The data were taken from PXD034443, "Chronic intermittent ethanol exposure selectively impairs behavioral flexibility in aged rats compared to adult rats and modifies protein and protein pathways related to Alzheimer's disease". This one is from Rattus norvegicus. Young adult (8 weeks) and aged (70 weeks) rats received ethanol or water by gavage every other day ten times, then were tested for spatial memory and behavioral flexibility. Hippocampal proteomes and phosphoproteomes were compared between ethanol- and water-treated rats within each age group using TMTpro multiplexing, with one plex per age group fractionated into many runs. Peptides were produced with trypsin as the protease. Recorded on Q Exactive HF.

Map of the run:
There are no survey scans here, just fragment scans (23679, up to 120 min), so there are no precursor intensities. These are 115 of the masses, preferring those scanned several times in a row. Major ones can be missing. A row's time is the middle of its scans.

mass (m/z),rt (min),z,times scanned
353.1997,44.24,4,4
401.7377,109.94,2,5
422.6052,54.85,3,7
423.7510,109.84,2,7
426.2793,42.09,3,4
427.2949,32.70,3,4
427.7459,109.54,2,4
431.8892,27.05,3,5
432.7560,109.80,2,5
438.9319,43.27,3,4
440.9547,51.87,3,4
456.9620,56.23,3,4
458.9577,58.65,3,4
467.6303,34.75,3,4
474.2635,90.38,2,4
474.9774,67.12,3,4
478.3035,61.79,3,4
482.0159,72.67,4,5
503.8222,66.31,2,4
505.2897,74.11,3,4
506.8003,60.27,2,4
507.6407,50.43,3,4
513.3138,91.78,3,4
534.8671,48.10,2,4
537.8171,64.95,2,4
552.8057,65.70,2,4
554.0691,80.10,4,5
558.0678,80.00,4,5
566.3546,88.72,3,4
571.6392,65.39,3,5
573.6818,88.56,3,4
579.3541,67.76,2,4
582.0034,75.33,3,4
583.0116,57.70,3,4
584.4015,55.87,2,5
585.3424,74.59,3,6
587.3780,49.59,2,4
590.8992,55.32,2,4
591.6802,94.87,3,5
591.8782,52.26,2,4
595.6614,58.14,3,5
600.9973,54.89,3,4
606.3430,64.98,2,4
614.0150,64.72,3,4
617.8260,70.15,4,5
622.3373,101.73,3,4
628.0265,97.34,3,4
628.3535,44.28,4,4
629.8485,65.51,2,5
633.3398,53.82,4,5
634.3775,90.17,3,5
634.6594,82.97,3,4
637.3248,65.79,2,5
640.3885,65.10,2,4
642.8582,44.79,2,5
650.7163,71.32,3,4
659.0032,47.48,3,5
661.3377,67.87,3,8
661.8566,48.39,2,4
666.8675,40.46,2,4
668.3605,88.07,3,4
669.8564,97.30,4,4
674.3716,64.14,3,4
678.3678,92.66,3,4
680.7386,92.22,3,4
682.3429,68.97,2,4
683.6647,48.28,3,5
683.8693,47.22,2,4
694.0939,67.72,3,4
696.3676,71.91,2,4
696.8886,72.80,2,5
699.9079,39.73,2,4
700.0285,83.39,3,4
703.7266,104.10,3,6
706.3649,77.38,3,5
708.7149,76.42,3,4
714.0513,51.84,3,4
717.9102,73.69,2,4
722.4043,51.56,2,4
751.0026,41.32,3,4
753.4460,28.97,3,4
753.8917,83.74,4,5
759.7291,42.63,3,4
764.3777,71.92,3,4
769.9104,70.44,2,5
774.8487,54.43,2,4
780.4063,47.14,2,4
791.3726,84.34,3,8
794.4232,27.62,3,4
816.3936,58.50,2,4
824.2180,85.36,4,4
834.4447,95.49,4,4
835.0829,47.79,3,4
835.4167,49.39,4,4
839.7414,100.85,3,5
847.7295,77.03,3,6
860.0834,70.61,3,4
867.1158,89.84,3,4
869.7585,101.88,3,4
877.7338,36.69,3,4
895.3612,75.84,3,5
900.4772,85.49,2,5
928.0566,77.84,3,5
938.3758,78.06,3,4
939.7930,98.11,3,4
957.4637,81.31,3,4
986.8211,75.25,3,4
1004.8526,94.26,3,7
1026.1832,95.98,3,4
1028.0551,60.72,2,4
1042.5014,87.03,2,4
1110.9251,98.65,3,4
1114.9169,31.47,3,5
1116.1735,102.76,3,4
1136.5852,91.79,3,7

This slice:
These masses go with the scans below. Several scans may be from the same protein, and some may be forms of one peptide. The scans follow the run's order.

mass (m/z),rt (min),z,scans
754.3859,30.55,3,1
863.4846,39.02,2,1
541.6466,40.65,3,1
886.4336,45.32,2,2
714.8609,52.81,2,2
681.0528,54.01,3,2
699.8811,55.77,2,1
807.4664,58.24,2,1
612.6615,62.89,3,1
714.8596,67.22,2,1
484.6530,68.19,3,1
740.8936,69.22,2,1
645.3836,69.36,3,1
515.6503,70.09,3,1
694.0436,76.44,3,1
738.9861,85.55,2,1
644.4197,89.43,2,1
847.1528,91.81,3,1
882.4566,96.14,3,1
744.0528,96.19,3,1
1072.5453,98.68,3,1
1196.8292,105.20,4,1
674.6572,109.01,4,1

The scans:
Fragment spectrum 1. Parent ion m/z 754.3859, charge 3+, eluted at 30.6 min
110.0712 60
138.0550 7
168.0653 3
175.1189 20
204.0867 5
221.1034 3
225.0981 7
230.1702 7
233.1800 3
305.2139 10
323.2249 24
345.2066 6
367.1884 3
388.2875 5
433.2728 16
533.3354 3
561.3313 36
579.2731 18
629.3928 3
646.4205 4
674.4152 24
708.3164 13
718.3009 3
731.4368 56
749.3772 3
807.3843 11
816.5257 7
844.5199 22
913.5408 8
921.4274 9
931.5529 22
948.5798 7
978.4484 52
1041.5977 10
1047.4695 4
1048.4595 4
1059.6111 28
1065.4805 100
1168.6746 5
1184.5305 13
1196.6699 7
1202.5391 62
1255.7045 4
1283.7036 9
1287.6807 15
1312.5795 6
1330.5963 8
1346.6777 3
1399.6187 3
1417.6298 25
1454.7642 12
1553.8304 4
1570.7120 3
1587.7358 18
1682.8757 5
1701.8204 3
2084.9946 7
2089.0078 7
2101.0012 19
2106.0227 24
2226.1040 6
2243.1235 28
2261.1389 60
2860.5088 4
Ranking:
1. [TMTpro]-QQIGLSQHSGNVESSTER (confidence 99%)
Source protein: Roundabout guidance receptor 2 (Robo2, F1M950)
Labelled peaks: 175.1189 is y(1) | 579.2731 is y(5) | 708.3164 is y(6) | 807.3843 is y(7) | 921.4274 is y(8) | 978.4484 is y(9) | 1065.4805 is y(10) | 1202.5391 is y(11) | 1330.5963 is y(12) | 1417.6298 is y(13) | 1587.7358 is y(15) | 433.2728 is b(1) | 561.3313 is b(2) | 674.4152 is b(3) | 731.4368 is b(4) | 844.5199 is b(5) | 931.5529 is b(6) | 1059.6111 is b(7) | 1196.6699 is b(8) | 1283.7036 is b(9) | 1454.7642 is b(11) | 1553.8304 is b(12) | 1682.8757 is b(13) | 1047.4695 is y(10)-H2O | 1048.4595 is y(10)-NH3 | 1184.5305 is y(11)-H2O | 1312.5795 is y(12)-H2O | 1399.6187 is y(13)-H2O | 1570.7120 is y(15)-NH3 | 913.5408 is b(6)-H2O | 1041.5977 is b(7)-H2O | 533.3354 is a(2) | 646.4205 is a(3) | 816.5257 is a(5) | 1168.6746 is a(8) | 1255.7045 is a(9) | 2261.1389 is precursor | 225.0981 is int HS | 110.0712 is H immonium | 305.2139 is intact tag

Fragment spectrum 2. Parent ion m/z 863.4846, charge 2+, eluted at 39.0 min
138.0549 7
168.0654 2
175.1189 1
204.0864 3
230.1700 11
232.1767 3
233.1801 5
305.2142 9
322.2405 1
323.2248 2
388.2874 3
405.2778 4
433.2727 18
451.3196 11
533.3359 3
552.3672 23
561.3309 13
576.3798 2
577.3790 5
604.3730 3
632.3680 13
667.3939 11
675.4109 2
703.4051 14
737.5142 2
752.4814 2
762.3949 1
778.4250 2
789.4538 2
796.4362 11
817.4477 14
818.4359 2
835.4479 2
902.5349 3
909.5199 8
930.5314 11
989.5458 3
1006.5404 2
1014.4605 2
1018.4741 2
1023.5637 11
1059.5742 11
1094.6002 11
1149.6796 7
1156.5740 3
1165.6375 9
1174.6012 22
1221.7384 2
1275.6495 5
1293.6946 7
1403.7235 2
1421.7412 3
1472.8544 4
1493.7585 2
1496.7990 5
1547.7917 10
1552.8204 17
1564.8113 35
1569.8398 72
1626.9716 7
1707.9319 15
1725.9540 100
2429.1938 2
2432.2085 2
Ranking:
1. [TMTpro]-QQAANLEDTK[TMTpro] (confidence 99%)
Source protein: Roundabout guidance receptor 2 (Robo2, F1M950)
Labelled peaks: 451.3196 is y(1) | 552.3672 is y(2) | 667.3939 is y(3) | 796.4362 is y(4) | 909.5199 is y(5) | 1023.5637 is y(6) | 1094.6002 is y(7) | 1165.6375 is y(8) | 1293.6946 is y(9) | 433.2727 is b(1) | 561.3309 is b(2) | 632.3680 is b(3) | 703.4051 is b(4) | 817.4477 is b(5) | 930.5314 is b(6) | 1059.5742 is b(7) | 1174.6012 is b(8) | 1275.6495 is b(9) | 778.4250 is y(4)-H2O | 1006.5404 is y(6)-NH3 | 405.2778 is a(1) | 533.3359 is a(2) | 604.3730 is a(3) | 675.4109 is a(4) | 789.4538 is a(5) | 902.5349 is a(6) | 1725.9540 is precursor | 305.2142 is intact tag

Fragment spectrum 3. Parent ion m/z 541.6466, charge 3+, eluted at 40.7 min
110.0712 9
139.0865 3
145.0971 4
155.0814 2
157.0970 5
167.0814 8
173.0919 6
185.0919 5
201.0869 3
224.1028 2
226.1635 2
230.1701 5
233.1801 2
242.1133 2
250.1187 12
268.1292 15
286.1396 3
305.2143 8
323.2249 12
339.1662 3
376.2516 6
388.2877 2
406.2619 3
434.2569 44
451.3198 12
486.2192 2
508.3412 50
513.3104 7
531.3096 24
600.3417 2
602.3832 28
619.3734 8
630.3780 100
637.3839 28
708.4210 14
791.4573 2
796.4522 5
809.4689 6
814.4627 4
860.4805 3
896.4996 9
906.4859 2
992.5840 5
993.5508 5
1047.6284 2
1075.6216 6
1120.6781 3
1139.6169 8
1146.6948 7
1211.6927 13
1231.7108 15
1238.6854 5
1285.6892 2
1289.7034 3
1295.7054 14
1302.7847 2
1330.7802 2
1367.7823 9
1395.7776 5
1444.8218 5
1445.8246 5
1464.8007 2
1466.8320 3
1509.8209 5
Ranking:
1. [TMTpro]-EPVPSTAEGK[TMTpro] (confidence 99%)
Source protein: Caveolae-associated protein 2 (Cavin2, Q66H98)
Labelled peaks: 451.3198 is y(1) | 226.1635 is y(1)^2 | 508.3412 is y(2) | 637.3839 is y(3) | 708.4210 is y(4) | 809.4689 is y(5) | 896.4996 is y(6) | 993.5508 is y(7) | 434.2569 is b(1) | 531.3096 is b(2) | 630.3780 is b(3) | 814.4627 is b(5) | 619.3734 is y(3)-H2O | 791.4573 is y(5)-H2O | 796.4522 is b(5)-H2O | 406.2619 is a(1) | 602.3832 is a(3) | 145.0971 is int TA-CO | 155.0814 is int TA-H2O | 157.0970 is int PS-CO | 167.0814 is int PS-H2O | 173.0919 is int TA | 185.0919 is int PS | 201.0869 is int AE | 268.1292 is int PST-H2O | 286.1396 is int PST | 486.2192 is int PSTAE | 305.2143 is intact tag

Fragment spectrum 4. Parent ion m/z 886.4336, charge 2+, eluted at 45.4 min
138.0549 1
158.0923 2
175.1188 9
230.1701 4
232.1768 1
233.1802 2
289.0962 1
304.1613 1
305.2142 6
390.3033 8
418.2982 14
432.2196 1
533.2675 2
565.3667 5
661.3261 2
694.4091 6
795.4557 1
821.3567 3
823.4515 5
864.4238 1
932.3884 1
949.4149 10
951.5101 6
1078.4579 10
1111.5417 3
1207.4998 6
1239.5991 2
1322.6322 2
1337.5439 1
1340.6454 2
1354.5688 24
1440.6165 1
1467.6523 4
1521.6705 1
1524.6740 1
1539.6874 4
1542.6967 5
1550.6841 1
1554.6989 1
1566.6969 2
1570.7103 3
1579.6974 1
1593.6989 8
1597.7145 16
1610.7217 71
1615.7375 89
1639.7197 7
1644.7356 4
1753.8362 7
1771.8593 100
Ranking:
1. [TMTpro]-IFEEQC[Carbamidomethyl]QTQER (confidence 99%)
Source protein: Phosphatidylinositol 3-kinase regulatory subunit alpha (Pik3r1, A6I5C4)
Labelled peaks: 175.1188 is y(1) | 304.1613 is y(2) | 432.2196 is y(3) | 533.2675 is y(4) | 661.3261 is y(5) | 821.3567 is y(6) | 949.4149 is y(7) | 1078.4579 is y(8) | 1207.4998 is y(9) | 1354.5688 is y(10) | 418.2982 is b(1) | 565.3667 is b(2) | 694.4091 is b(3) | 823.4515 is b(4) | 951.5101 is b(5) | 1111.5417 is b(6) | 1239.5991 is b(7) | 1340.6454 is b(8) | 158.0923 is y(1)-NH3 | 932.3884 is y(7)-NH3 | 1337.5439 is y(10)-NH3 | 1322.6322 is b(8)-H2O | 390.3033 is a(1) | 795.4557 is a(4) | 1771.8593 is precursor | 305.2142 is intact tag

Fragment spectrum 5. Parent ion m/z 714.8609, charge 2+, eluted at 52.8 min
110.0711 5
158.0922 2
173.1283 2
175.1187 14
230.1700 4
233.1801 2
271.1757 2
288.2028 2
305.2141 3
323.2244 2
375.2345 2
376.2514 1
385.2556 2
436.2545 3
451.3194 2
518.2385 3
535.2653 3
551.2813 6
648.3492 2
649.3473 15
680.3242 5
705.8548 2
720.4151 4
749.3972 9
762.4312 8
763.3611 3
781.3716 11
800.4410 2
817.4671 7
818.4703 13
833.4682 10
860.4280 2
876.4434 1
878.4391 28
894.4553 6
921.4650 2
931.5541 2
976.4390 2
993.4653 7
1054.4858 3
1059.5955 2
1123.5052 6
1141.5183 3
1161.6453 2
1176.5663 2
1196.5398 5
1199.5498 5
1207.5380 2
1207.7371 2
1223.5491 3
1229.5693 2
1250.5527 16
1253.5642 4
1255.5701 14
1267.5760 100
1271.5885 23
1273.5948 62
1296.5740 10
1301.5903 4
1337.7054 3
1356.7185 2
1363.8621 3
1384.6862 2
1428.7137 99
Ranking:
1. [TMTpro]-MDETIC[Carbamidomethyl]SIR (confidence 99%)
Source protein: Gprc5b protein (Gprc5b, B2RZ13)
Labelled peaks: 175.1187 is y(1) | 288.2028 is y(2) | 375.2345 is y(3) | 535.2653 is y(4) | 648.3492 is y(5) | 749.3972 is y(6) | 878.4391 is y(7) | 993.4653 is y(8) | 436.2545 is b(1) | 551.2813 is b(2) | 680.3242 is b(3) | 781.3716 is b(4) | 894.4553 is b(5) | 1054.4858 is b(6) | 1141.5183 is b(7) | 158.0922 is y(1)-NH3 | 271.1757 is y(2)-NH3 | 518.2385 is y(4)-NH3 | 860.4280 is y(7)-H2O | 976.4390 is y(8)-NH3 | 763.3611 is b(4)-H2O | 876.4434 is b(5)-H2O | 1123.5052 is b(7)-H2O | 705.8548 is precursor-H2O^2 | 1428.7137 is precursor | 305.2141 is intact tag
Further peaks fit a co-eluting peptide: [TMTpro]-AASDIAM[Oxidation]TELPPTHPIR [z=3] - 385.2556 is y(3) | 649.3473 is b(4) | 720.4151 is y(6) | 762.4312 is b(5) | 817.4671 is y(7) | 833.4682 is b(6) | 1059.5955 is y(9)

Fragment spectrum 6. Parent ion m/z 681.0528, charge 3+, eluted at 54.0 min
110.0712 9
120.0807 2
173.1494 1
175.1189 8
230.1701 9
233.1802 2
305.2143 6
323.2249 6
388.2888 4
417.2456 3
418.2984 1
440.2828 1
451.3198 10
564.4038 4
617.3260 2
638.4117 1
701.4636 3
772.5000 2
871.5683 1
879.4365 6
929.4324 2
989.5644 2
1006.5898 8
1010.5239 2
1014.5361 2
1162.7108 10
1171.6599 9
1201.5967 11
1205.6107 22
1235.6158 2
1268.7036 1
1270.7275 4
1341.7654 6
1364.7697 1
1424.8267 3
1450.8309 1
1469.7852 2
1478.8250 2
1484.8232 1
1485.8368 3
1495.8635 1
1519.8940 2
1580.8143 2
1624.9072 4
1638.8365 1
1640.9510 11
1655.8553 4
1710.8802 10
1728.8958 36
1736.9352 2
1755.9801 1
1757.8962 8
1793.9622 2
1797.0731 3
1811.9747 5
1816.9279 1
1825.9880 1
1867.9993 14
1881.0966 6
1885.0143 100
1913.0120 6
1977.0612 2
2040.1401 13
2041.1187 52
Ranking:
1. [Acetyl]-SDK[TMTpro]SDLK[TMTpro]AELER (confidence 90%)
Source protein: Cytoplasmic dynein 1 intermediate chain 1 (Dync1i1, Q63100)
Labelled peaks: 175.1189 is y(1) | 417.2456 is y(3) | 617.3260 is y(5) | 1162.7108 is y(7) | 1364.7697 is y(9) | 1797.0731 is y(10) | 879.4365 is b(5) | 1424.8267 is b(7) | 1495.8635 is b(8) | 1624.9072 is b(9) | 1478.8250 is b(8)-NH3 | 305.2143 is intact tag

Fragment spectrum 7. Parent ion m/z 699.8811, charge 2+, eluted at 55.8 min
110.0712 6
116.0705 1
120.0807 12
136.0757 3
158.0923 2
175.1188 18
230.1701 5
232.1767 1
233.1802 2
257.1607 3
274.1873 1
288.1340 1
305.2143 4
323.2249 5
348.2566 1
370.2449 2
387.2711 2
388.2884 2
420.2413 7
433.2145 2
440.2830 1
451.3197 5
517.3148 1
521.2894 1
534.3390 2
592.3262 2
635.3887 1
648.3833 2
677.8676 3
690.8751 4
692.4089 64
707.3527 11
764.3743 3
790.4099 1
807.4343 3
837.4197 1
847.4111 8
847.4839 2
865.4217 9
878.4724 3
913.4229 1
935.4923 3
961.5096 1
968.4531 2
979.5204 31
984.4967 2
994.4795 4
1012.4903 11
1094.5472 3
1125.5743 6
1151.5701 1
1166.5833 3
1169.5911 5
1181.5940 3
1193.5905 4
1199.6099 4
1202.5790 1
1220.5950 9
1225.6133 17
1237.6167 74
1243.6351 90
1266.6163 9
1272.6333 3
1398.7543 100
Ranking:
1. [TMTpro]-DTADGTFLVR (confidence 99%)
Source protein: Phosphatidylinositol 3-kinase regulatory subunit alpha (Pik3r1, A6I5C4)
Labelled peaks: 175.1188 is y(1) | 274.1873 is y(2) | 387.2711 is y(3) | 534.3390 is y(4) | 635.3887 is y(5) | 692.4089 is y(6) | 807.4343 is y(7) | 878.4724 is y(8) | 979.5204 is y(9) | 420.2413 is b(1) | 521.2894 is b(2) | 592.3262 is b(3) | 707.3527 is b(4) | 764.3743 is b(5) | 865.4217 is b(6) | 1012.4903 is b(7) | 1125.5743 is b(8) | 158.0923 is y(1)-NH3 | 257.1607 is y(2)-NH3 | 370.2449 is y(3)-NH3 | 517.3148 is y(4)-NH3 | 790.4099 is y(7)-NH3 | 961.5096 is y(9)-H2O | 847.4111 is b(6)-H2O | 994.4795 is b(7)-H2O | 984.4967 is a(7) | 690.8751 is precursor-H2O^2 | 1398.7543 is precursor | 120.0807 is F immonium | 305.2143 is intact tag

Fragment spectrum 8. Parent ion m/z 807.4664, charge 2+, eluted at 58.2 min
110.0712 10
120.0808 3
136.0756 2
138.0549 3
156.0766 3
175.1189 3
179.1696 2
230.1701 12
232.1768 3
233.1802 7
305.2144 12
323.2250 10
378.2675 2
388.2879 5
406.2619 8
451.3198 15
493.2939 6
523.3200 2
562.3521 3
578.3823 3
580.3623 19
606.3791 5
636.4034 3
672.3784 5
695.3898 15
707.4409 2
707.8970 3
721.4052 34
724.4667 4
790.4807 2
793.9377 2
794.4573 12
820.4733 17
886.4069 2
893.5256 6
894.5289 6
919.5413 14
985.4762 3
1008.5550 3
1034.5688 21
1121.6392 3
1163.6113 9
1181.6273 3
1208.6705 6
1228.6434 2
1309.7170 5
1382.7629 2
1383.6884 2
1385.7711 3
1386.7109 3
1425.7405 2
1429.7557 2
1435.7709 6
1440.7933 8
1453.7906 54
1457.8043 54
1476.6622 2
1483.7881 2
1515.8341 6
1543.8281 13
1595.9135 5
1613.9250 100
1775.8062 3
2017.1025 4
Ranking:
1. [TMTpro]-TSLDVVDEK[TMTpro] (confidence 99%)
Source protein: Trafficking protein particle complex subunit 2-like protein (Trappc2l, B2RYU6)
Labelled peaks: 451.3198 is y(1) | 580.3623 is y(2) | 695.3898 is y(3) | 794.4573 is y(4) | 893.5256 is y(5) | 1008.5550 is y(6) | 1121.6392 is y(7) | 1208.6705 is y(8) | 406.2619 is b(1) | 493.2939 is b(2) | 606.3791 is b(3) | 721.4052 is b(4) | 820.4733 is b(5) | 919.5413 is b(6) | 1034.5688 is b(7) | 1163.6113 is b(8) | 562.3521 is y(2)-H2O | 378.2675 is a(1) | 578.3823 is a(3) | 1613.9250 is precursor | 305.2144 is intact tag | 894.5289 is y(5)+i

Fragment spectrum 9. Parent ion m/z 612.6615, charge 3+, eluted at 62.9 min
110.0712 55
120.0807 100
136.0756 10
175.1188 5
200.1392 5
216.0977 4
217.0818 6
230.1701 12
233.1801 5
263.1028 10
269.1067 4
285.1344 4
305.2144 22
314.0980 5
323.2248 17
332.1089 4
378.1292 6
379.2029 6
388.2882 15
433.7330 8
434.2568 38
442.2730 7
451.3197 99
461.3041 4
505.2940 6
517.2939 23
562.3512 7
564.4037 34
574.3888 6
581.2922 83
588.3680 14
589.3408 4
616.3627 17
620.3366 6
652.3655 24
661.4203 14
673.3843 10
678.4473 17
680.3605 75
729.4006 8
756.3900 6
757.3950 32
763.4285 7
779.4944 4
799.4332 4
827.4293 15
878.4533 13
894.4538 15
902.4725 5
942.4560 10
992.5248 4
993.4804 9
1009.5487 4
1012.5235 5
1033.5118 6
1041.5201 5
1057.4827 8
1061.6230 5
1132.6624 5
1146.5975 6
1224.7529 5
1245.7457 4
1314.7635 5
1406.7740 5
Ranking:
1. [TMTpro]-EM[Oxidation]VFDDTNLK[TMTpro] (confidence 99%)
Source protein: Tyrosine-protein phosphatase non-receptor type 1 (Ptpn1, P20417)
Labelled peaks: 451.3197 is y(1) | 564.4037 is y(2) | 678.4473 is y(3) | 779.4944 is y(4) | 1009.5487 is y(6) | 434.2568 is b(1) | 581.2922 is b(2) | 680.3605 is b(3) | 827.4293 is b(4) | 942.4560 is b(5) | 1057.4827 is b(6) | 661.4203 is y(3)-NH3 | 992.5248 is y(6)-NH3 | 517.2939 is b(2)-CH4SO | 616.3627 is b(3)-CH4SO | 763.4285 is b(4)-CH4SO | 878.4533 is b(5)-CH4SO | 993.4804 is b(6)-CH4SO | 652.3655 is a(3) | 799.4332 is a(4) | 216.0977 is int TN | 217.0818 is int DT | 263.1028 is int FD | 314.0980 is int DDT-H2O | 332.1089 is int DDT | 378.1292 is int FDD | 120.0807 is F immonium | 305.2144 is intact tag

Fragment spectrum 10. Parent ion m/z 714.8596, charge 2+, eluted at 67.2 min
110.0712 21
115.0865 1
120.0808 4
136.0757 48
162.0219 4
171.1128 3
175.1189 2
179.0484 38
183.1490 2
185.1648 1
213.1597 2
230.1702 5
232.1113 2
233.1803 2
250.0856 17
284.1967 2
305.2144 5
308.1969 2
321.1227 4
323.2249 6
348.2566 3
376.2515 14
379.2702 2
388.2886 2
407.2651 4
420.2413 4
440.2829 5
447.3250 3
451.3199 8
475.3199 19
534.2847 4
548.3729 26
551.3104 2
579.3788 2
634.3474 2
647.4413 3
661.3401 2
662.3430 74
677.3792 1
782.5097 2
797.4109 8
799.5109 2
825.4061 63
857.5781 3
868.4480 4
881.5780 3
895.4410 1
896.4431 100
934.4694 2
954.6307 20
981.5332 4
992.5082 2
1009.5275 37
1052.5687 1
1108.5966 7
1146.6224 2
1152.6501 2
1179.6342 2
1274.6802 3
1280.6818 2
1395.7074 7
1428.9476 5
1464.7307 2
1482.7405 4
Ranking:
1. [TMTpro]-DGGQYALVAAC[Carbamidomethyl] (confidence 99%)
Source protein: Trifunctional enzyme subunit beta, mitochondrial (Hadhb, Q60587)
Labelled peaks: 179.0484 is y(1) | 250.0856 is y(2) | 321.1227 is y(3) | 895.4410 is y(8) | 420.2413 is b(1) | 534.2847 is b(3) | 662.3430 is b(4) | 825.4061 is b(5) | 896.4431 is b(6) | 1009.5275 is b(7) | 1108.5966 is b(8) | 1179.6342 is b(9) | 992.5082 is b(7)-NH3 | 634.3474 is a(4) | 797.4109 is a(5) | 868.4480 is a(6) | 981.5332 is a(7) | 171.1128 is int VA | 185.1648 is int LV-CO | 213.1597 is int LV | 284.1967 is int ALV | 136.0757 is Y immonium | 305.2144 is intact tag

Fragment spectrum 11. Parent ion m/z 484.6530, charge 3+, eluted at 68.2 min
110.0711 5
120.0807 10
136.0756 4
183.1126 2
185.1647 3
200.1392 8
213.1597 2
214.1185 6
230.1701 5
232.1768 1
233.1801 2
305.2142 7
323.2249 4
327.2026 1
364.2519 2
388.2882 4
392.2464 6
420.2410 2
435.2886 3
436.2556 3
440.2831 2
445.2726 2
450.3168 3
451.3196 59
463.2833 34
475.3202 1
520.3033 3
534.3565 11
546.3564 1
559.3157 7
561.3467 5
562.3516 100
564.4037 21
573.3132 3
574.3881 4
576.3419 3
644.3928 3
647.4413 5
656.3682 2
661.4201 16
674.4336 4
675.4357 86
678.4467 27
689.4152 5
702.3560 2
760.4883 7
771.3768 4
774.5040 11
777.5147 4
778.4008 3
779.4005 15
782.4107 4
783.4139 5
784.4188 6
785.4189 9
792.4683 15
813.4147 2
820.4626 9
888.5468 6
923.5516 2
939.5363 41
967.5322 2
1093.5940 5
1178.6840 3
Ranking:
1. [TMTpro]-SAVLVNLK[TMTpro] (confidence 99%)
Source protein: Roundabout guidance receptor 2 (Robo2, F1M950)
Labelled peaks: 451.3196 is y(1) | 564.4037 is y(2) | 678.4467 is y(3) | 777.5147 is y(4) | 392.2464 is b(1) | 463.2833 is b(2) | 562.3516 is b(3) | 675.4357 is b(4) | 774.5040 is b(5) | 888.5468 is b(6) | 661.4201 is y(3)-NH3 | 760.4883 is y(4)-NH3 | 445.2726 is b(2)-H2O | 364.2519 is a(1) | 435.2886 is a(2) | 534.3565 is a(3) | 647.4413 is a(4) | 185.1647 is int VL-CO | 213.1597 is int VL | 214.1185 is int VN | 327.2026 is int LVN | 440.2831 is int LVNL | 305.2142 is intact tag

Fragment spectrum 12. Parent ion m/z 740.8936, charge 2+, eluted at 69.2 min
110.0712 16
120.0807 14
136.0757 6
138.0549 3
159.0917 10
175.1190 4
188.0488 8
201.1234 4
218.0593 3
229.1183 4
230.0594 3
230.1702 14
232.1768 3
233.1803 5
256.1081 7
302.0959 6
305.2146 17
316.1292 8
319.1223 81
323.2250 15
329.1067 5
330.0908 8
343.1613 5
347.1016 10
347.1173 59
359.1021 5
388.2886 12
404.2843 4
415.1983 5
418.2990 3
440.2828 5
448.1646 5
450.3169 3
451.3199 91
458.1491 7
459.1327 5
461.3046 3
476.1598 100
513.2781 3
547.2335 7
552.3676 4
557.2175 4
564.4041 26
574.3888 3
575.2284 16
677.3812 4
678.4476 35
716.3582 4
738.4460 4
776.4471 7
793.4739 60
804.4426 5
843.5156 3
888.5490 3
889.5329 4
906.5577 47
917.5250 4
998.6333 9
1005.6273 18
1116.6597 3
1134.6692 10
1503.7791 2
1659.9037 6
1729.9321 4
Ranking:
1. C[Carbamidomethyl]WEVIDNIK[TMTpro] (confidence 99%)
Source protein: Fibronectin type III and SPRY domain containing 1-like (Fsd1l, A0A0G2JZ60)
Labelled peaks: 451.3199 is y(1) | 564.4041 is y(2) | 678.4476 is y(3) | 793.4739 is y(4) | 906.5577 is y(5) | 1005.6273 is y(6) | 1134.6692 is y(7) | 347.1173 is b(2) | 476.1598 is b(3) | 575.2284 is b(4) | 776.4471 is y(4)-NH3 | 888.5490 is y(5)-H2O | 889.5329 is y(5)-NH3 | 1116.6597 is y(7)-H2O | 329.1067 is b(2)-H2O | 458.1491 is b(3)-H2O | 557.2175 is b(4)-H2O | 319.1223 is a(2) | 448.1646 is a(3) | 547.2335 is a(4) | 201.1234 is int EV-CO | 229.1183 is int EV | 316.1292 is int WE | 343.1613 is int IDN | 415.1983 is int WEV | 159.0917 is W immonium | 305.2146 is intact tag

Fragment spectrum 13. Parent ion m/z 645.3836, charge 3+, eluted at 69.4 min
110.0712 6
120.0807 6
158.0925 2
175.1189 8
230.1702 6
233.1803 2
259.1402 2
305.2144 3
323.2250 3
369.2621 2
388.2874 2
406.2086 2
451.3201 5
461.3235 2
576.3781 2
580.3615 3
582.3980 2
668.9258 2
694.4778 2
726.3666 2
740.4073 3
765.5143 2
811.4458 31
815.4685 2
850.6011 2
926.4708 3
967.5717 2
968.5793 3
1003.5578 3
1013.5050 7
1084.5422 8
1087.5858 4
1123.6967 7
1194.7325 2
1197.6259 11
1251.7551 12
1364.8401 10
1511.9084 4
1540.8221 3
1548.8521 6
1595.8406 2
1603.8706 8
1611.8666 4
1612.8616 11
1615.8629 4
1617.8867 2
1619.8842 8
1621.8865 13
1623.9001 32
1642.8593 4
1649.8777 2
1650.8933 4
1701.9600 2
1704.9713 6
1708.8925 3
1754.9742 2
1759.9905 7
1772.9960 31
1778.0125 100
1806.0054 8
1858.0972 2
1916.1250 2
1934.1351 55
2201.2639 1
Ranking:
1. [TMTpro]-K[TMTpro]LASDAGIFFTR (confidence 99%)
Source protein: Endophilin-B2 (Sh3glb2, Q5PPJ9)
Labelled peaks: 175.1189 is y(1) | 740.4073 is y(6) | 811.4458 is y(7) | 926.4708 is y(8) | 1013.5050 is y(9) | 1084.5422 is y(10) | 1197.6259 is y(11) | 369.2621 is b(1)^2 | 850.6011 is b(2) | 461.3235 is b(3)^2 | 1123.6967 is b(5) | 1194.7325 is b(6) | 1251.7551 is b(7) | 1364.8401 is b(8) | 1511.9084 is b(9) | 158.0925 is y(1)-NH3 | 259.1402 is y(2)-NH3 | 406.2086 is y(3)-NH3 | 967.5717 is precursor^2 | 1934.1351 is precursor | 120.0807 is F immonium | 305.2144 is intact tag

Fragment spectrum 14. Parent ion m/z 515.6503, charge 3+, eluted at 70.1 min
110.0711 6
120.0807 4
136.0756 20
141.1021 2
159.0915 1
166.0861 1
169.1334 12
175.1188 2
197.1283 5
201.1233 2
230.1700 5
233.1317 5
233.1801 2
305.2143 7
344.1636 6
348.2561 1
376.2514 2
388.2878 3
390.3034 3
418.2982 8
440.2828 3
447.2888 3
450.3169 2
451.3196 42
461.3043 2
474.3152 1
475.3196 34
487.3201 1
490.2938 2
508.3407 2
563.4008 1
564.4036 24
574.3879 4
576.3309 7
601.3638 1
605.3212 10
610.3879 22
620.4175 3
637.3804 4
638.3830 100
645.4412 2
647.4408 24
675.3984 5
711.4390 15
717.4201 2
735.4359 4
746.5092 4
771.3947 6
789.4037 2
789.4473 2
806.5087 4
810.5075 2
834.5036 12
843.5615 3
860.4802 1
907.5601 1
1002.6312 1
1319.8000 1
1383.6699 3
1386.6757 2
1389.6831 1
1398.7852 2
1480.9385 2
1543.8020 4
Ranking:
1. [TMTpro]-IGYPVM[Oxidation]IK[TMTpro] (confidence 99%)
Source protein: Propionyl-CoA carboxylase alpha chain, mitochondrial (Pcca, P14882) (or a close relative)
Labelled peaks: 451.3196 is y(1) | 564.4036 is y(2) | 711.4390 is y(3) | 810.5075 is y(4) | 907.5601 is y(5) | 418.2982 is b(1) | 475.3196 is b(2) | 638.3830 is b(3) | 735.4359 is b(4) | 834.5036 is b(5) | 647.4408 is y(3)-CH4SO | 746.5092 is y(4)-CH4SO | 843.5615 is y(5)-CH4SO | 717.4201 is b(4)-H2O | 390.3034 is a(1) | 610.3879 is a(3) | 806.5087 is a(5) | 169.1334 is int PV-CO | 197.1283 is int PV | 344.1636 is int PVM[Oxidation] | 136.0756 is Y immonium | 305.2143 is intact tag

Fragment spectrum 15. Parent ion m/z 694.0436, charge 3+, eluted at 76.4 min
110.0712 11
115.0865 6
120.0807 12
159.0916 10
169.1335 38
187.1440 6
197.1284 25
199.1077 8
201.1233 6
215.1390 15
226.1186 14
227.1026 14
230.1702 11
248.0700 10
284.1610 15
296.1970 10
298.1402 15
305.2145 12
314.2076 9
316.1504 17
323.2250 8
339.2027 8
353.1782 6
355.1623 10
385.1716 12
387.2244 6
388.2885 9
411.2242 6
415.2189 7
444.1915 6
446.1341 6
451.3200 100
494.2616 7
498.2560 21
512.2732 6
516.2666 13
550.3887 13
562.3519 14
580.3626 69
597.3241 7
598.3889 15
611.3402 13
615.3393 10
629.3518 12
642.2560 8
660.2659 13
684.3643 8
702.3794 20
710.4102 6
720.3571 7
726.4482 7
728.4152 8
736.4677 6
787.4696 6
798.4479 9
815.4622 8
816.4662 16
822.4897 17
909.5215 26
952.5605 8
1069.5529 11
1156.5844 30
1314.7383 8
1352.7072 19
Ranking:
1. LSDVTLVPVSC[Carbamidomethyl]SELEK[TMTpro] (confidence 99%)
Source protein: Putative hydrolase DDAH2 (Ddah2, Q6MG60)
Labelled peaks: 451.3200 is y(1) | 580.3626 is y(2) | 822.4897 is y(4) | 909.5215 is y(5) | 1069.5529 is y(6) | 1156.5844 is y(7) | 1352.7072 is y(9) | 201.1233 is b(2) | 316.1504 is b(3) | 415.2189 is b(4) | 516.2666 is b(5) | 629.3518 is b(6) | 728.4152 is b(7) | 562.3519 is y(2)-H2O | 298.1402 is b(3)-H2O | 498.2560 is b(5)-H2O | 611.3402 is b(6)-H2O | 710.4102 is b(7)-H2O | 387.2244 is a(4) | 169.1335 is int VP-CO | 187.1440 is int TL-CO | 197.1284 is int VP | 215.1390 is int TL | 248.0700 is int SC[Carbamidomethyl] | 284.1610 is int PVS | 296.1970 is int VPV | 314.2076 is int VTL | 444.1915 is int PVSC[Carbamidomethyl] | 660.2659 is int PVSC[Carbamidomethyl]SE | 305.2145 is intact tag

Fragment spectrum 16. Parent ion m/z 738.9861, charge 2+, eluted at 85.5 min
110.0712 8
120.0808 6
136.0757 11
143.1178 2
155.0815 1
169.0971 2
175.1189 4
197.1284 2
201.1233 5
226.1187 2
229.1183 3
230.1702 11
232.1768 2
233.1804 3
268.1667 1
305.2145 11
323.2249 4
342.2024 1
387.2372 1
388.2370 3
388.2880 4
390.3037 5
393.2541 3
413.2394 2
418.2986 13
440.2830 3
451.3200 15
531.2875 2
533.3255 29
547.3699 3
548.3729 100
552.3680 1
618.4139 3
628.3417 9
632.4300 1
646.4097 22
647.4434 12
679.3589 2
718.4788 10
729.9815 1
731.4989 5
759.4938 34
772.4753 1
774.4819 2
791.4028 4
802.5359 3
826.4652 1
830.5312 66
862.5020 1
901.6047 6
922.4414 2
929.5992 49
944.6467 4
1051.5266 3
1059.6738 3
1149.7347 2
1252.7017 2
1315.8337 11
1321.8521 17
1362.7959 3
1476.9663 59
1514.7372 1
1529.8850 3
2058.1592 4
Ranking:
1. [TMTpro]-LDLLAVPK[TMTpro] (confidence 99%)
Source protein: Thyrotropin-releasing hormone-degrading ectoenzyme (Trhde, Q10836)
Labelled peaks: 451.3200 is y(1) | 548.3729 is y(2) | 647.4434 is y(3) | 718.4788 is y(4) | 944.6467 is y(6) | 1059.6738 is y(7) | 418.2986 is b(1) | 533.3255 is b(2) | 646.4097 is b(3) | 759.4938 is b(4) | 830.5312 is b(5) | 929.5992 is b(6) | 390.3037 is a(1) | 618.4139 is a(3) | 731.4989 is a(4) | 802.5359 is a(5) | 901.6047 is a(6) | 729.9815 is precursor-H2O^2 | 1476.9663 is precursor | 197.1284 is int VP | 201.1233 is int DL-CO | 229.1183 is int DL | 268.1667 is int AVP | 342.2024 is int DLL | 413.2394 is int DLLA | 305.2145 is intact tag

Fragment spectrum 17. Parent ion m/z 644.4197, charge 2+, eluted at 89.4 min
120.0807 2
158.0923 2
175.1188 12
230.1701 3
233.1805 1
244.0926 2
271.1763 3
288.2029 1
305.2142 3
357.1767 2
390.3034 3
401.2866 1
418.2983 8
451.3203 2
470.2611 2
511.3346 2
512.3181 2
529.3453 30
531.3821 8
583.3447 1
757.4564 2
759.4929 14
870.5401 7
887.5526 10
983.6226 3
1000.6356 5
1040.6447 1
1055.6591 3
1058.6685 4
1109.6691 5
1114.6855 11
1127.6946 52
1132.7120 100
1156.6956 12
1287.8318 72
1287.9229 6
Ranking:
1. [TMTpro]-LLIDQLIR (confidence 99%)
Source protein: Thyrotropin-releasing hormone-degrading ectoenzyme (Trhde, Q10836)
Labelled peaks: 175.1188 is y(1) | 288.2029 is y(2) | 401.2866 is y(3) | 529.3453 is y(4) | 757.4564 is y(6) | 870.5401 is y(7) | 418.2983 is b(1) | 531.3821 is b(2) | 759.4929 is b(4) | 887.5526 is b(5) | 1000.6356 is b(6) | 158.0923 is y(1)-NH3 | 271.1763 is y(2)-NH3 | 511.3346 is y(4)-H2O | 512.3181 is y(4)-NH3 | 390.3034 is a(1) | 1287.8318 is precursor | 357.1767 is int IDQ | 470.2611 is int LIDQ | 305.2142 is intact tag

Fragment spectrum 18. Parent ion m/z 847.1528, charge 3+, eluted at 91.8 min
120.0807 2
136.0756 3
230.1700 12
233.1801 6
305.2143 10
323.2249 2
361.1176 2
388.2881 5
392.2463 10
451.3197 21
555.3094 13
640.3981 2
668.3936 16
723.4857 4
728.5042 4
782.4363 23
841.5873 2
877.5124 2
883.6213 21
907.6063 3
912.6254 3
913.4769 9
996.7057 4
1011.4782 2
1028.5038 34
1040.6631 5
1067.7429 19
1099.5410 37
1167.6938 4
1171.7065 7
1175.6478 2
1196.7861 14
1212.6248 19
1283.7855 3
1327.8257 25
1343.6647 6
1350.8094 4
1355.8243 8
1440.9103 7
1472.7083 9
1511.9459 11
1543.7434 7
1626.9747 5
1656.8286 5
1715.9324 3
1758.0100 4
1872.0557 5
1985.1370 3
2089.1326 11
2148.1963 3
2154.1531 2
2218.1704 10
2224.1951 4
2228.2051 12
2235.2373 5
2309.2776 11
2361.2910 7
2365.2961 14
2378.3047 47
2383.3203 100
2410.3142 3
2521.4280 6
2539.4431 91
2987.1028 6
Ranking:
1. [TMTpro]-SYLNMDAIMEAIK[TMTpro]K[TMTpro] (confidence 99%)
Source protein: Propionyl-CoA carboxylase alpha chain, mitochondrial (Pcca, P14882)
Labelled peaks: 451.3197 is y(1) | 883.6213 is y(2) | 996.7057 is y(3) | 1067.7429 is y(4) | 1196.7861 is y(5) | 1327.8257 is y(6) | 1440.9103 is y(7) | 1511.9459 is y(8) | 1626.9747 is y(9) | 1758.0100 is y(10) | 1872.0557 is y(11) | 1985.1370 is y(12) | 2148.1963 is y(13) | 392.2463 is b(1) | 555.3094 is b(2) | 668.3936 is b(3) | 782.4363 is b(4) | 913.4769 is b(5) | 1028.5038 is b(6) | 1099.5410 is b(7) | 1212.6248 is b(8) | 1343.6647 is b(9) | 1472.7083 is b(10) | 1543.7434 is b(11) | 1656.8286 is b(12) | 2089.1326 is b(13) | 1011.4782 is b(6)-NH3 | 640.3981 is a(3) | 2539.4431 is precursor | 361.1176 is int NMD | 136.0756 is Y immonium | 305.2143 is intact tag

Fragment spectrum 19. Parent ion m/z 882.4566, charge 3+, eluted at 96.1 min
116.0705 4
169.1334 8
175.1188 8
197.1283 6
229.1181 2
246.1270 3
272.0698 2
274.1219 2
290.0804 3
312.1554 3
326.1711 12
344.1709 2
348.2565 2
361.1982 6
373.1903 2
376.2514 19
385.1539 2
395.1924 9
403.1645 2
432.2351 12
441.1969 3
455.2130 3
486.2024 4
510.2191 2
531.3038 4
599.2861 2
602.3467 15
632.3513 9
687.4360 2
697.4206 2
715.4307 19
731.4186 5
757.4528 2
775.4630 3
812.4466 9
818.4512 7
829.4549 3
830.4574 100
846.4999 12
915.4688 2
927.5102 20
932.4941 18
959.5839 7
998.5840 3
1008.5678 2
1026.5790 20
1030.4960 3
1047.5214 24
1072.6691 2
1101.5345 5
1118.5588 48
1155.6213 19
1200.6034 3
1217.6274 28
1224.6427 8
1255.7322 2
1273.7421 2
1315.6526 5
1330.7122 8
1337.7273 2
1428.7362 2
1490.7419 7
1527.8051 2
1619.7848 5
Ranking:
1. [TMTpro]-APEIDPVEC[Carbamidomethyl]LVADNSVTVAWR (confidence 99%)
Source protein: Fibronectin type III and SPRY domain containing 1-like (Fsd1l, A0A0G2JZ60)
Labelled peaks: 175.1188 is y(1) | 361.1982 is y(2) | 432.2351 is y(3) | 531.3038 is y(4) | 632.3513 is y(5) | 731.4186 is y(6) | 818.4512 is y(7) | 932.4941 is y(8) | 1047.5214 is y(9) | 1118.5588 is y(10) | 1217.6274 is y(11) | 1330.7122 is y(12) | 1490.7419 is y(13) | 1619.7848 is y(14) | 376.2514 is b(1) | 602.3467 is b(3) | 715.4307 is b(4) | 830.4574 is b(5) | 927.5102 is b(6) | 1026.5790 is b(7) | 1155.6213 is b(8) | 1315.6526 is b(9) | 1428.7362 is b(10) | 1527.8051 is b(11) | 344.1709 is y(2)-NH3 | 915.4688 is y(8)-NH3 | 1030.4960 is y(9)-NH3 | 1101.5345 is y(10)-NH3 | 1200.6034 is y(11)-NH3 | 697.4206 is b(4)-H2O | 812.4466 is b(5)-H2O | 1008.5678 is b(7)-H2O | 348.2565 is a(1) | 687.4360 is a(4) | 998.5840 is a(7) | 169.1334 is int PV-CO | 197.1283 is int PV | 229.1181 is int ID | 246.1270 is int C[Carbamidomethyl]L-CO | 272.0698 is int EC[Carbamidomethyl]-H2O | 274.1219 is int C[Carbamidomethyl]L | 290.0804 is int EC[Carbamidomethyl] | 312.1554 is int DPV | 326.1711 is int IDP | 373.1903 is int C[Carbamidomethyl]LV | 385.1539 is int EC[Carbamidomethyl]L-H2O | 403.1645 is int EC[Carbamidomethyl]L | 441.1969 is int DPVE | 455.2130 is int PEID | 486.2024 is int PVEC[Carbamidomethyl] | 599.2861 is int PVEC[Carbamidomethyl]L

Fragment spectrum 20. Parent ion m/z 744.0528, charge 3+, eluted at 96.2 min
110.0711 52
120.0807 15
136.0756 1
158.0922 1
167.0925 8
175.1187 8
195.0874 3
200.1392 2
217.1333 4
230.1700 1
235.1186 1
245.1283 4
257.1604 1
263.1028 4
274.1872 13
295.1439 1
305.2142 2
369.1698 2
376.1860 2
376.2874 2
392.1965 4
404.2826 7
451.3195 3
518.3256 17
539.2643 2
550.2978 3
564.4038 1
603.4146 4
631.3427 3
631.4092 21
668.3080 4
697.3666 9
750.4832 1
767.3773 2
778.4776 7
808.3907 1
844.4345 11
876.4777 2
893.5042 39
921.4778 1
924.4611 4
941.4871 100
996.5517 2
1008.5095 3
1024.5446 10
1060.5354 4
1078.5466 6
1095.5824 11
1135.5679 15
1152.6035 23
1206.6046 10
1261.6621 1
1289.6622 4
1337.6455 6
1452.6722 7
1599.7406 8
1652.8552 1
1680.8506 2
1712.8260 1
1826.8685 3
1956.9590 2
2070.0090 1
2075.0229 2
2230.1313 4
Ranking:
1. [TMTpro]-VNIFDMAGHPFFFEVR (confidence 99%)
Source protein: DnaJ homolog subfamily C member 27 (Dnajc27, Q6IML7)
Labelled peaks: 175.1187 is y(1) | 274.1872 is y(2) | 550.2978 is y(4) | 697.3666 is y(5) | 844.4345 is y(6) | 941.4871 is y(7) | 1078.5466 is y(8) | 1135.5679 is y(9) | 1206.6046 is y(10) | 1337.6455 is y(11) | 1452.6722 is y(12) | 1599.7406 is y(13) | 1712.8260 is y(14) | 1826.8685 is y(15) | 404.2826 is b(1) | 518.3256 is b(2) | 631.4092 is b(3) | 778.4776 is b(4) | 893.5042 is b(5) | 1024.5446 is b(6) | 1095.5824 is b(7) | 1152.6035 is b(8) | 1289.6622 is b(9) | 1680.8506 is b(12) | 1956.9590 is b(14) | 158.0922 is y(1)-NH3 | 257.1604 is y(2)-NH3 | 924.4611 is y(7)-NH3 | 1060.5354 is y(8)-H2O | 876.4777 is b(5)-NH3 | 376.2874 is a(1) | 603.4146 is a(3) | 750.4832 is a(4) | 996.5517 is a(6) | 1261.6621 is a(9) | 1652.8552 is a(12) | 2230.1313 is precursor | 167.0925 is int GH-CO | 195.0874 is int GH | 217.1333 is int PF-CO | 235.1186 is int HP | 245.1283 is int PF | 263.1028 is int FD | 295.1439 is int FF | 376.1860 is int IFD | 392.1965 is int PFF | 539.2643 is int PFFF | 668.3080 is int PFFFE | 767.3773 is int PFFFEV | 110.0711 is H immonium | 120.0807 is F immonium | 305.2142 is intact tag

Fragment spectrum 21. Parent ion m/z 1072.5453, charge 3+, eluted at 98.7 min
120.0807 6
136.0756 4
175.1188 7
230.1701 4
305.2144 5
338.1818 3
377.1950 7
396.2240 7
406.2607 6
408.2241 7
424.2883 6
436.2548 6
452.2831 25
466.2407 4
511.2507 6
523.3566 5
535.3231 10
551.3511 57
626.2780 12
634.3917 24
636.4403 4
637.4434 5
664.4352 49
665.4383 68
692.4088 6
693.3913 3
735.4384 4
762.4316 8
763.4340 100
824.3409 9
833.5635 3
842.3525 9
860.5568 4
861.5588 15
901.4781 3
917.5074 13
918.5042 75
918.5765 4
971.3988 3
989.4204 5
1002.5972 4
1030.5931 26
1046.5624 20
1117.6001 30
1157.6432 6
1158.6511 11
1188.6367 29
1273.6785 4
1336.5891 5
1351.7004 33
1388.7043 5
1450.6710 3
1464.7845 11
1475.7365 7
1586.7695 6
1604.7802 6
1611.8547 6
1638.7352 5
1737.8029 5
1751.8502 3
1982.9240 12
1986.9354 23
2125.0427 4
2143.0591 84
Ranking:
1. [TMTpro]-MVVEPGLQDDSEFLYAAQPELLQYR (confidence 99%)
Source protein: NBAS subunit of NRZ tethering complex (Nbas, F1M0U5)
Labelled peaks: 175.1188 is y(1) | 338.1818 is y(2) | 466.2407 is y(3) | 692.4088 is y(5) | 918.5042 is y(7) | 1046.5624 is y(8) | 1117.6001 is y(9) | 1188.6367 is y(10) | 1351.7004 is y(11) | 1464.7845 is y(12) | 1611.8547 is y(13) | 436.2548 is b(1) | 535.3231 is b(2) | 634.3917 is b(3) | 763.4340 is b(4) | 917.5074 is b(6) | 1030.5931 is b(7) | 1158.6511 is b(8) | 1273.6785 is b(9) | 1388.7043 is b(10) | 1475.7365 is b(11) | 1604.7802 is b(12) | 1751.8502 is b(13) | 901.4781 is y(7)-NH3 | 1586.7695 is b(12)-H2O | 735.4384 is a(4) | 1002.5972 is a(7) | 396.2240 is int PGLQ | 511.2507 is int PGLQD | 626.2780 is int PGLQDD | 120.0807 is F immonium | 136.0756 is Y immonium | 305.2144 is intact tag

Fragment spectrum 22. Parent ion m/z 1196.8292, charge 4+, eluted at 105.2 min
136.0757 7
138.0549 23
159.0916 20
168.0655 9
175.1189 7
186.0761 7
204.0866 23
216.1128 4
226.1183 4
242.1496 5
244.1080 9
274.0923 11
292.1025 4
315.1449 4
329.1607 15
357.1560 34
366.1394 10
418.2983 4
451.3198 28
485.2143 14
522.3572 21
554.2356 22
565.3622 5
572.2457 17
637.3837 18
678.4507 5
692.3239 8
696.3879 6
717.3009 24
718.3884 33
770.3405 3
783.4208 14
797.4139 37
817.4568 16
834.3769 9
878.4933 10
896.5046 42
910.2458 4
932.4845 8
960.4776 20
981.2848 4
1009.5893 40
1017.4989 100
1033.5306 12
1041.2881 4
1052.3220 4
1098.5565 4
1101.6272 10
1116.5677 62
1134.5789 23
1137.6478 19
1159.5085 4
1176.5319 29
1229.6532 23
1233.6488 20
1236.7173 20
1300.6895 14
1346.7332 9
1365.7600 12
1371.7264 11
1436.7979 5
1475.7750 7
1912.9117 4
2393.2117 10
Ranking:
1. [TMTpro]-IYDSILQVEAIDEDC[Carbamidomethyl]SPQYSQIC[Carbamidomethyl]NYEIVTTDVPFAIDR (confidence 99%)
Source protein: Calsyntenin-2 (Clstn2, Q8VDA1)
Labelled peaks: 175.1189 is y(1) | 718.3884 is y(6) | 817.4568 is y(7) | 932.4845 is y(8) | 1033.5306 is y(9) | 1134.5789 is y(10) | 1233.6488 is y(11) | 1346.7332 is y(12) | 1475.7750 is y(13) | 1912.9117 is y(16) | 418.2983 is b(1) | 696.3879 is b(3) | 783.4208 is b(4) | 896.5046 is b(5) | 1009.5893 is b(6) | 1137.6478 is b(7) | 1236.7173 is b(8) | 1365.7600 is b(9) | 1436.7979 is b(10) | 1116.5677 is y(10)-H2O | 878.4933 is b(5)-H2O | 136.0757 is Y immonium

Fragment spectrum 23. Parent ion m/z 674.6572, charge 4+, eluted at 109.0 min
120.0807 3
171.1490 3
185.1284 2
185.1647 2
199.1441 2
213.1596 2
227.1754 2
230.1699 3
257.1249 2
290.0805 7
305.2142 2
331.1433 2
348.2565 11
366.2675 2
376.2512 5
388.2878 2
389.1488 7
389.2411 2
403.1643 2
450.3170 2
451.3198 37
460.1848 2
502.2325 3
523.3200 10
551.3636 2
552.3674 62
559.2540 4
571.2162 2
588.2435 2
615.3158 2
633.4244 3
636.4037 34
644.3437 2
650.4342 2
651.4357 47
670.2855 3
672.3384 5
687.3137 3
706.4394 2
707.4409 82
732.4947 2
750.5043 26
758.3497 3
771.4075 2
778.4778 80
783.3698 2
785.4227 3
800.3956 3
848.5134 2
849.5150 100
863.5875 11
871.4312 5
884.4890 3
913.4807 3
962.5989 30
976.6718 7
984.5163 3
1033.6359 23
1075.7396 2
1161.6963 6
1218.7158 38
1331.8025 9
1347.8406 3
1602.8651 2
Ranking:
1. [TMTpro]-AFLAAALAQGLC[Carbamidomethyl]EVLLVVTK[TMTpro] (confidence 99%)
Source protein: Aspartate dehydrogenase domain-containing protein (rCG_54248, A6JAP0)
Labelled peaks: 451.3198 is y(1) | 552.3674 is y(2) | 651.4357 is y(3) | 750.5043 is y(4) | 863.5875 is y(5) | 976.6718 is y(6) | 1075.7396 is y(7) | 376.2512 is b(1) | 523.3200 is b(2) | 636.4037 is b(3) | 707.4409 is b(4) | 778.4778 is b(5) | 849.5150 is b(6) | 962.5989 is b(7) | 1033.6359 is b(8) | 1161.6963 is b(9) | 1218.7158 is b(10) | 1331.8025 is b(11) | 633.4244 is y(3)-H2O | 732.4947 is y(4)-H2O | 1602.8651 is b(13)-H2O | 348.2565 is a(1) | 171.1490 is int VV-CO | 185.1284 is int LA | 185.1647 is int VL-CO | 199.1441 is int VV | 213.1596 is int VL | 227.1754 is int LL | 257.1249 is int AQG | 290.0805 is int C[Carbamidomethyl]E | 331.1433 is int GLC[Carbamidomethyl] | 389.1488 is int C[Carbamidomethyl]EV | 403.1643 is int LC[Carbamidomethyl]E | 460.1848 is int GLC[Carbamidomethyl]E | 502.2325 is int LC[Carbamidomethyl]EV | 120.0807 is F immonium | 305.2142 is intact tag

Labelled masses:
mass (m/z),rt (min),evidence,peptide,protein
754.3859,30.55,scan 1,[TMTpro]-QQIGLSQHSGNVESSTER,Robo2
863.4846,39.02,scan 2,[TMTpro]-QQAANLEDTK[TMTpro],Robo2
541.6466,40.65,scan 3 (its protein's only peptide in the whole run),[TMTpro]-EPVPSTAEGK[TMTpro],Cavin2 (rests on one peptide)
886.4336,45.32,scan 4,[TMTpro]-IFEEQC[Carbamidomethyl]QTQER,Pik3r1
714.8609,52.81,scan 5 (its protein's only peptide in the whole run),[TMTpro]-MDETIC[Carbamidomethyl]SIR,Gprc5b (rests on one peptide)
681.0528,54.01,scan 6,[Acetyl]-SDK[TMTpro]SDLK[TMTpro]AELER,Dync1i1
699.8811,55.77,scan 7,[TMTpro]-DTADGTFLVR,Pik3r1
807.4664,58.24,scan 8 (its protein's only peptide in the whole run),[TMTpro]-TSLDVVDEK[TMTpro],Trappc2l (rests on one peptide)
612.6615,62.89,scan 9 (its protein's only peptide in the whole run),[TMTpro]-EM[Oxidation]VFDDTNLK[TMTpro],Ptpn1 (rests on one peptide)
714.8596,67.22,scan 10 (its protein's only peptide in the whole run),[TMTpro]-DGGQYALVAAC[Carbamidomethyl],Hadhb (rests on one peptide)
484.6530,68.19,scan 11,[TMTpro]-SAVLVNLK[TMTpro],Robo2
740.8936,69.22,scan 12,C[Carbamidomethyl]WEVIDNIK[TMTpro],Fsd1l
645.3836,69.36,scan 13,[TMTpro]-K[TMTpro]LASDAGIFFTR,Sh3glb2
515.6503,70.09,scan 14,[TMTpro]-IGYPVM[Oxidation]IK[TMTpro],Pcca (or a close relative)
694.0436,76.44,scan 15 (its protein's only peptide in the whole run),LSDVTLVPVSC[Carbamidomethyl]SELEK[TMTpro],Ddah2 (rests on one peptide)
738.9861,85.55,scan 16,[TMTpro]-LDLLAVPK[TMTpro],Trhde
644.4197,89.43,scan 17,[TMTpro]-LLIDQLIR,Trhde
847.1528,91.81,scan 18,[TMTpro]-SYLNMDAIMEAIK[TMTpro]K[TMTpro],Pcca
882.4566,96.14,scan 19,[TMTpro]-APEIDPVEC[Carbamidomethyl]LVADNSVTVAWR,Fsd1l
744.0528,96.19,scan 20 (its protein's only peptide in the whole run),[TMTpro]-VNIFDMAGHPFFFEVR,Dnajc27 (rests on one peptide)
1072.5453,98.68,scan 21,[TMTpro]-MVVEPGLQDDSEFLYAAQPELLQYR,Nbas
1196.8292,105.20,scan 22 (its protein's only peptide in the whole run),[TMTpro]-IYDSILQVEAIDEDC[Carbamidomethyl]SPQYSQIC[Carbamidomethyl]NYEIVTTDVPFAIDR,Clstn2 (rests on one peptide)
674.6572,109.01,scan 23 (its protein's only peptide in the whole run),[TMTpro]-AFLAAALAQGLC[Carbamidomethyl]EVLLVVTK[TMTpro],Aspartate dehydrogenase domain-containing protein (A6JAP0) (rests on one peptide)

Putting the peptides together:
- Scans 1, 2 and 11: 3 peptides of Roundabout guidance receptor 2 (Robo2, F1M950). These scans cover residues 700-707, 1391-1408 and 1416-1425 of its 1533 residues.
- Scans 4 and 7: 2 peptides of Phosphatidylinositol 3-kinase regulatory subunit alpha (Pik3r1, A6I5C4). These scans cover residues 349-358 and 493-503 of its 724 residues.
- Scans 12 and 19: 2 peptides of Fibronectin type III and SPRY domain containing 1-like (Fsd1l, A0A0G2JZ60). These scans cover residues 167-187 and 218-226 of its 508 residues.
- Scans 14 and 18: 2 peptides of Propionyl-CoA carboxylase alpha chain, mitochondrial (Pcca, P14882). These scans cover residues 129-142 and 221-228 of its 737 residues. 1 of the peptides could also come from a close relative.
- Scans 16 and 17: 2 peptides of Thyrotropin-releasing hormone-degrading ectoenzyme (Trhde, Q10836). These scans cover residues 435-442 and 742-749 of its 1066 residues.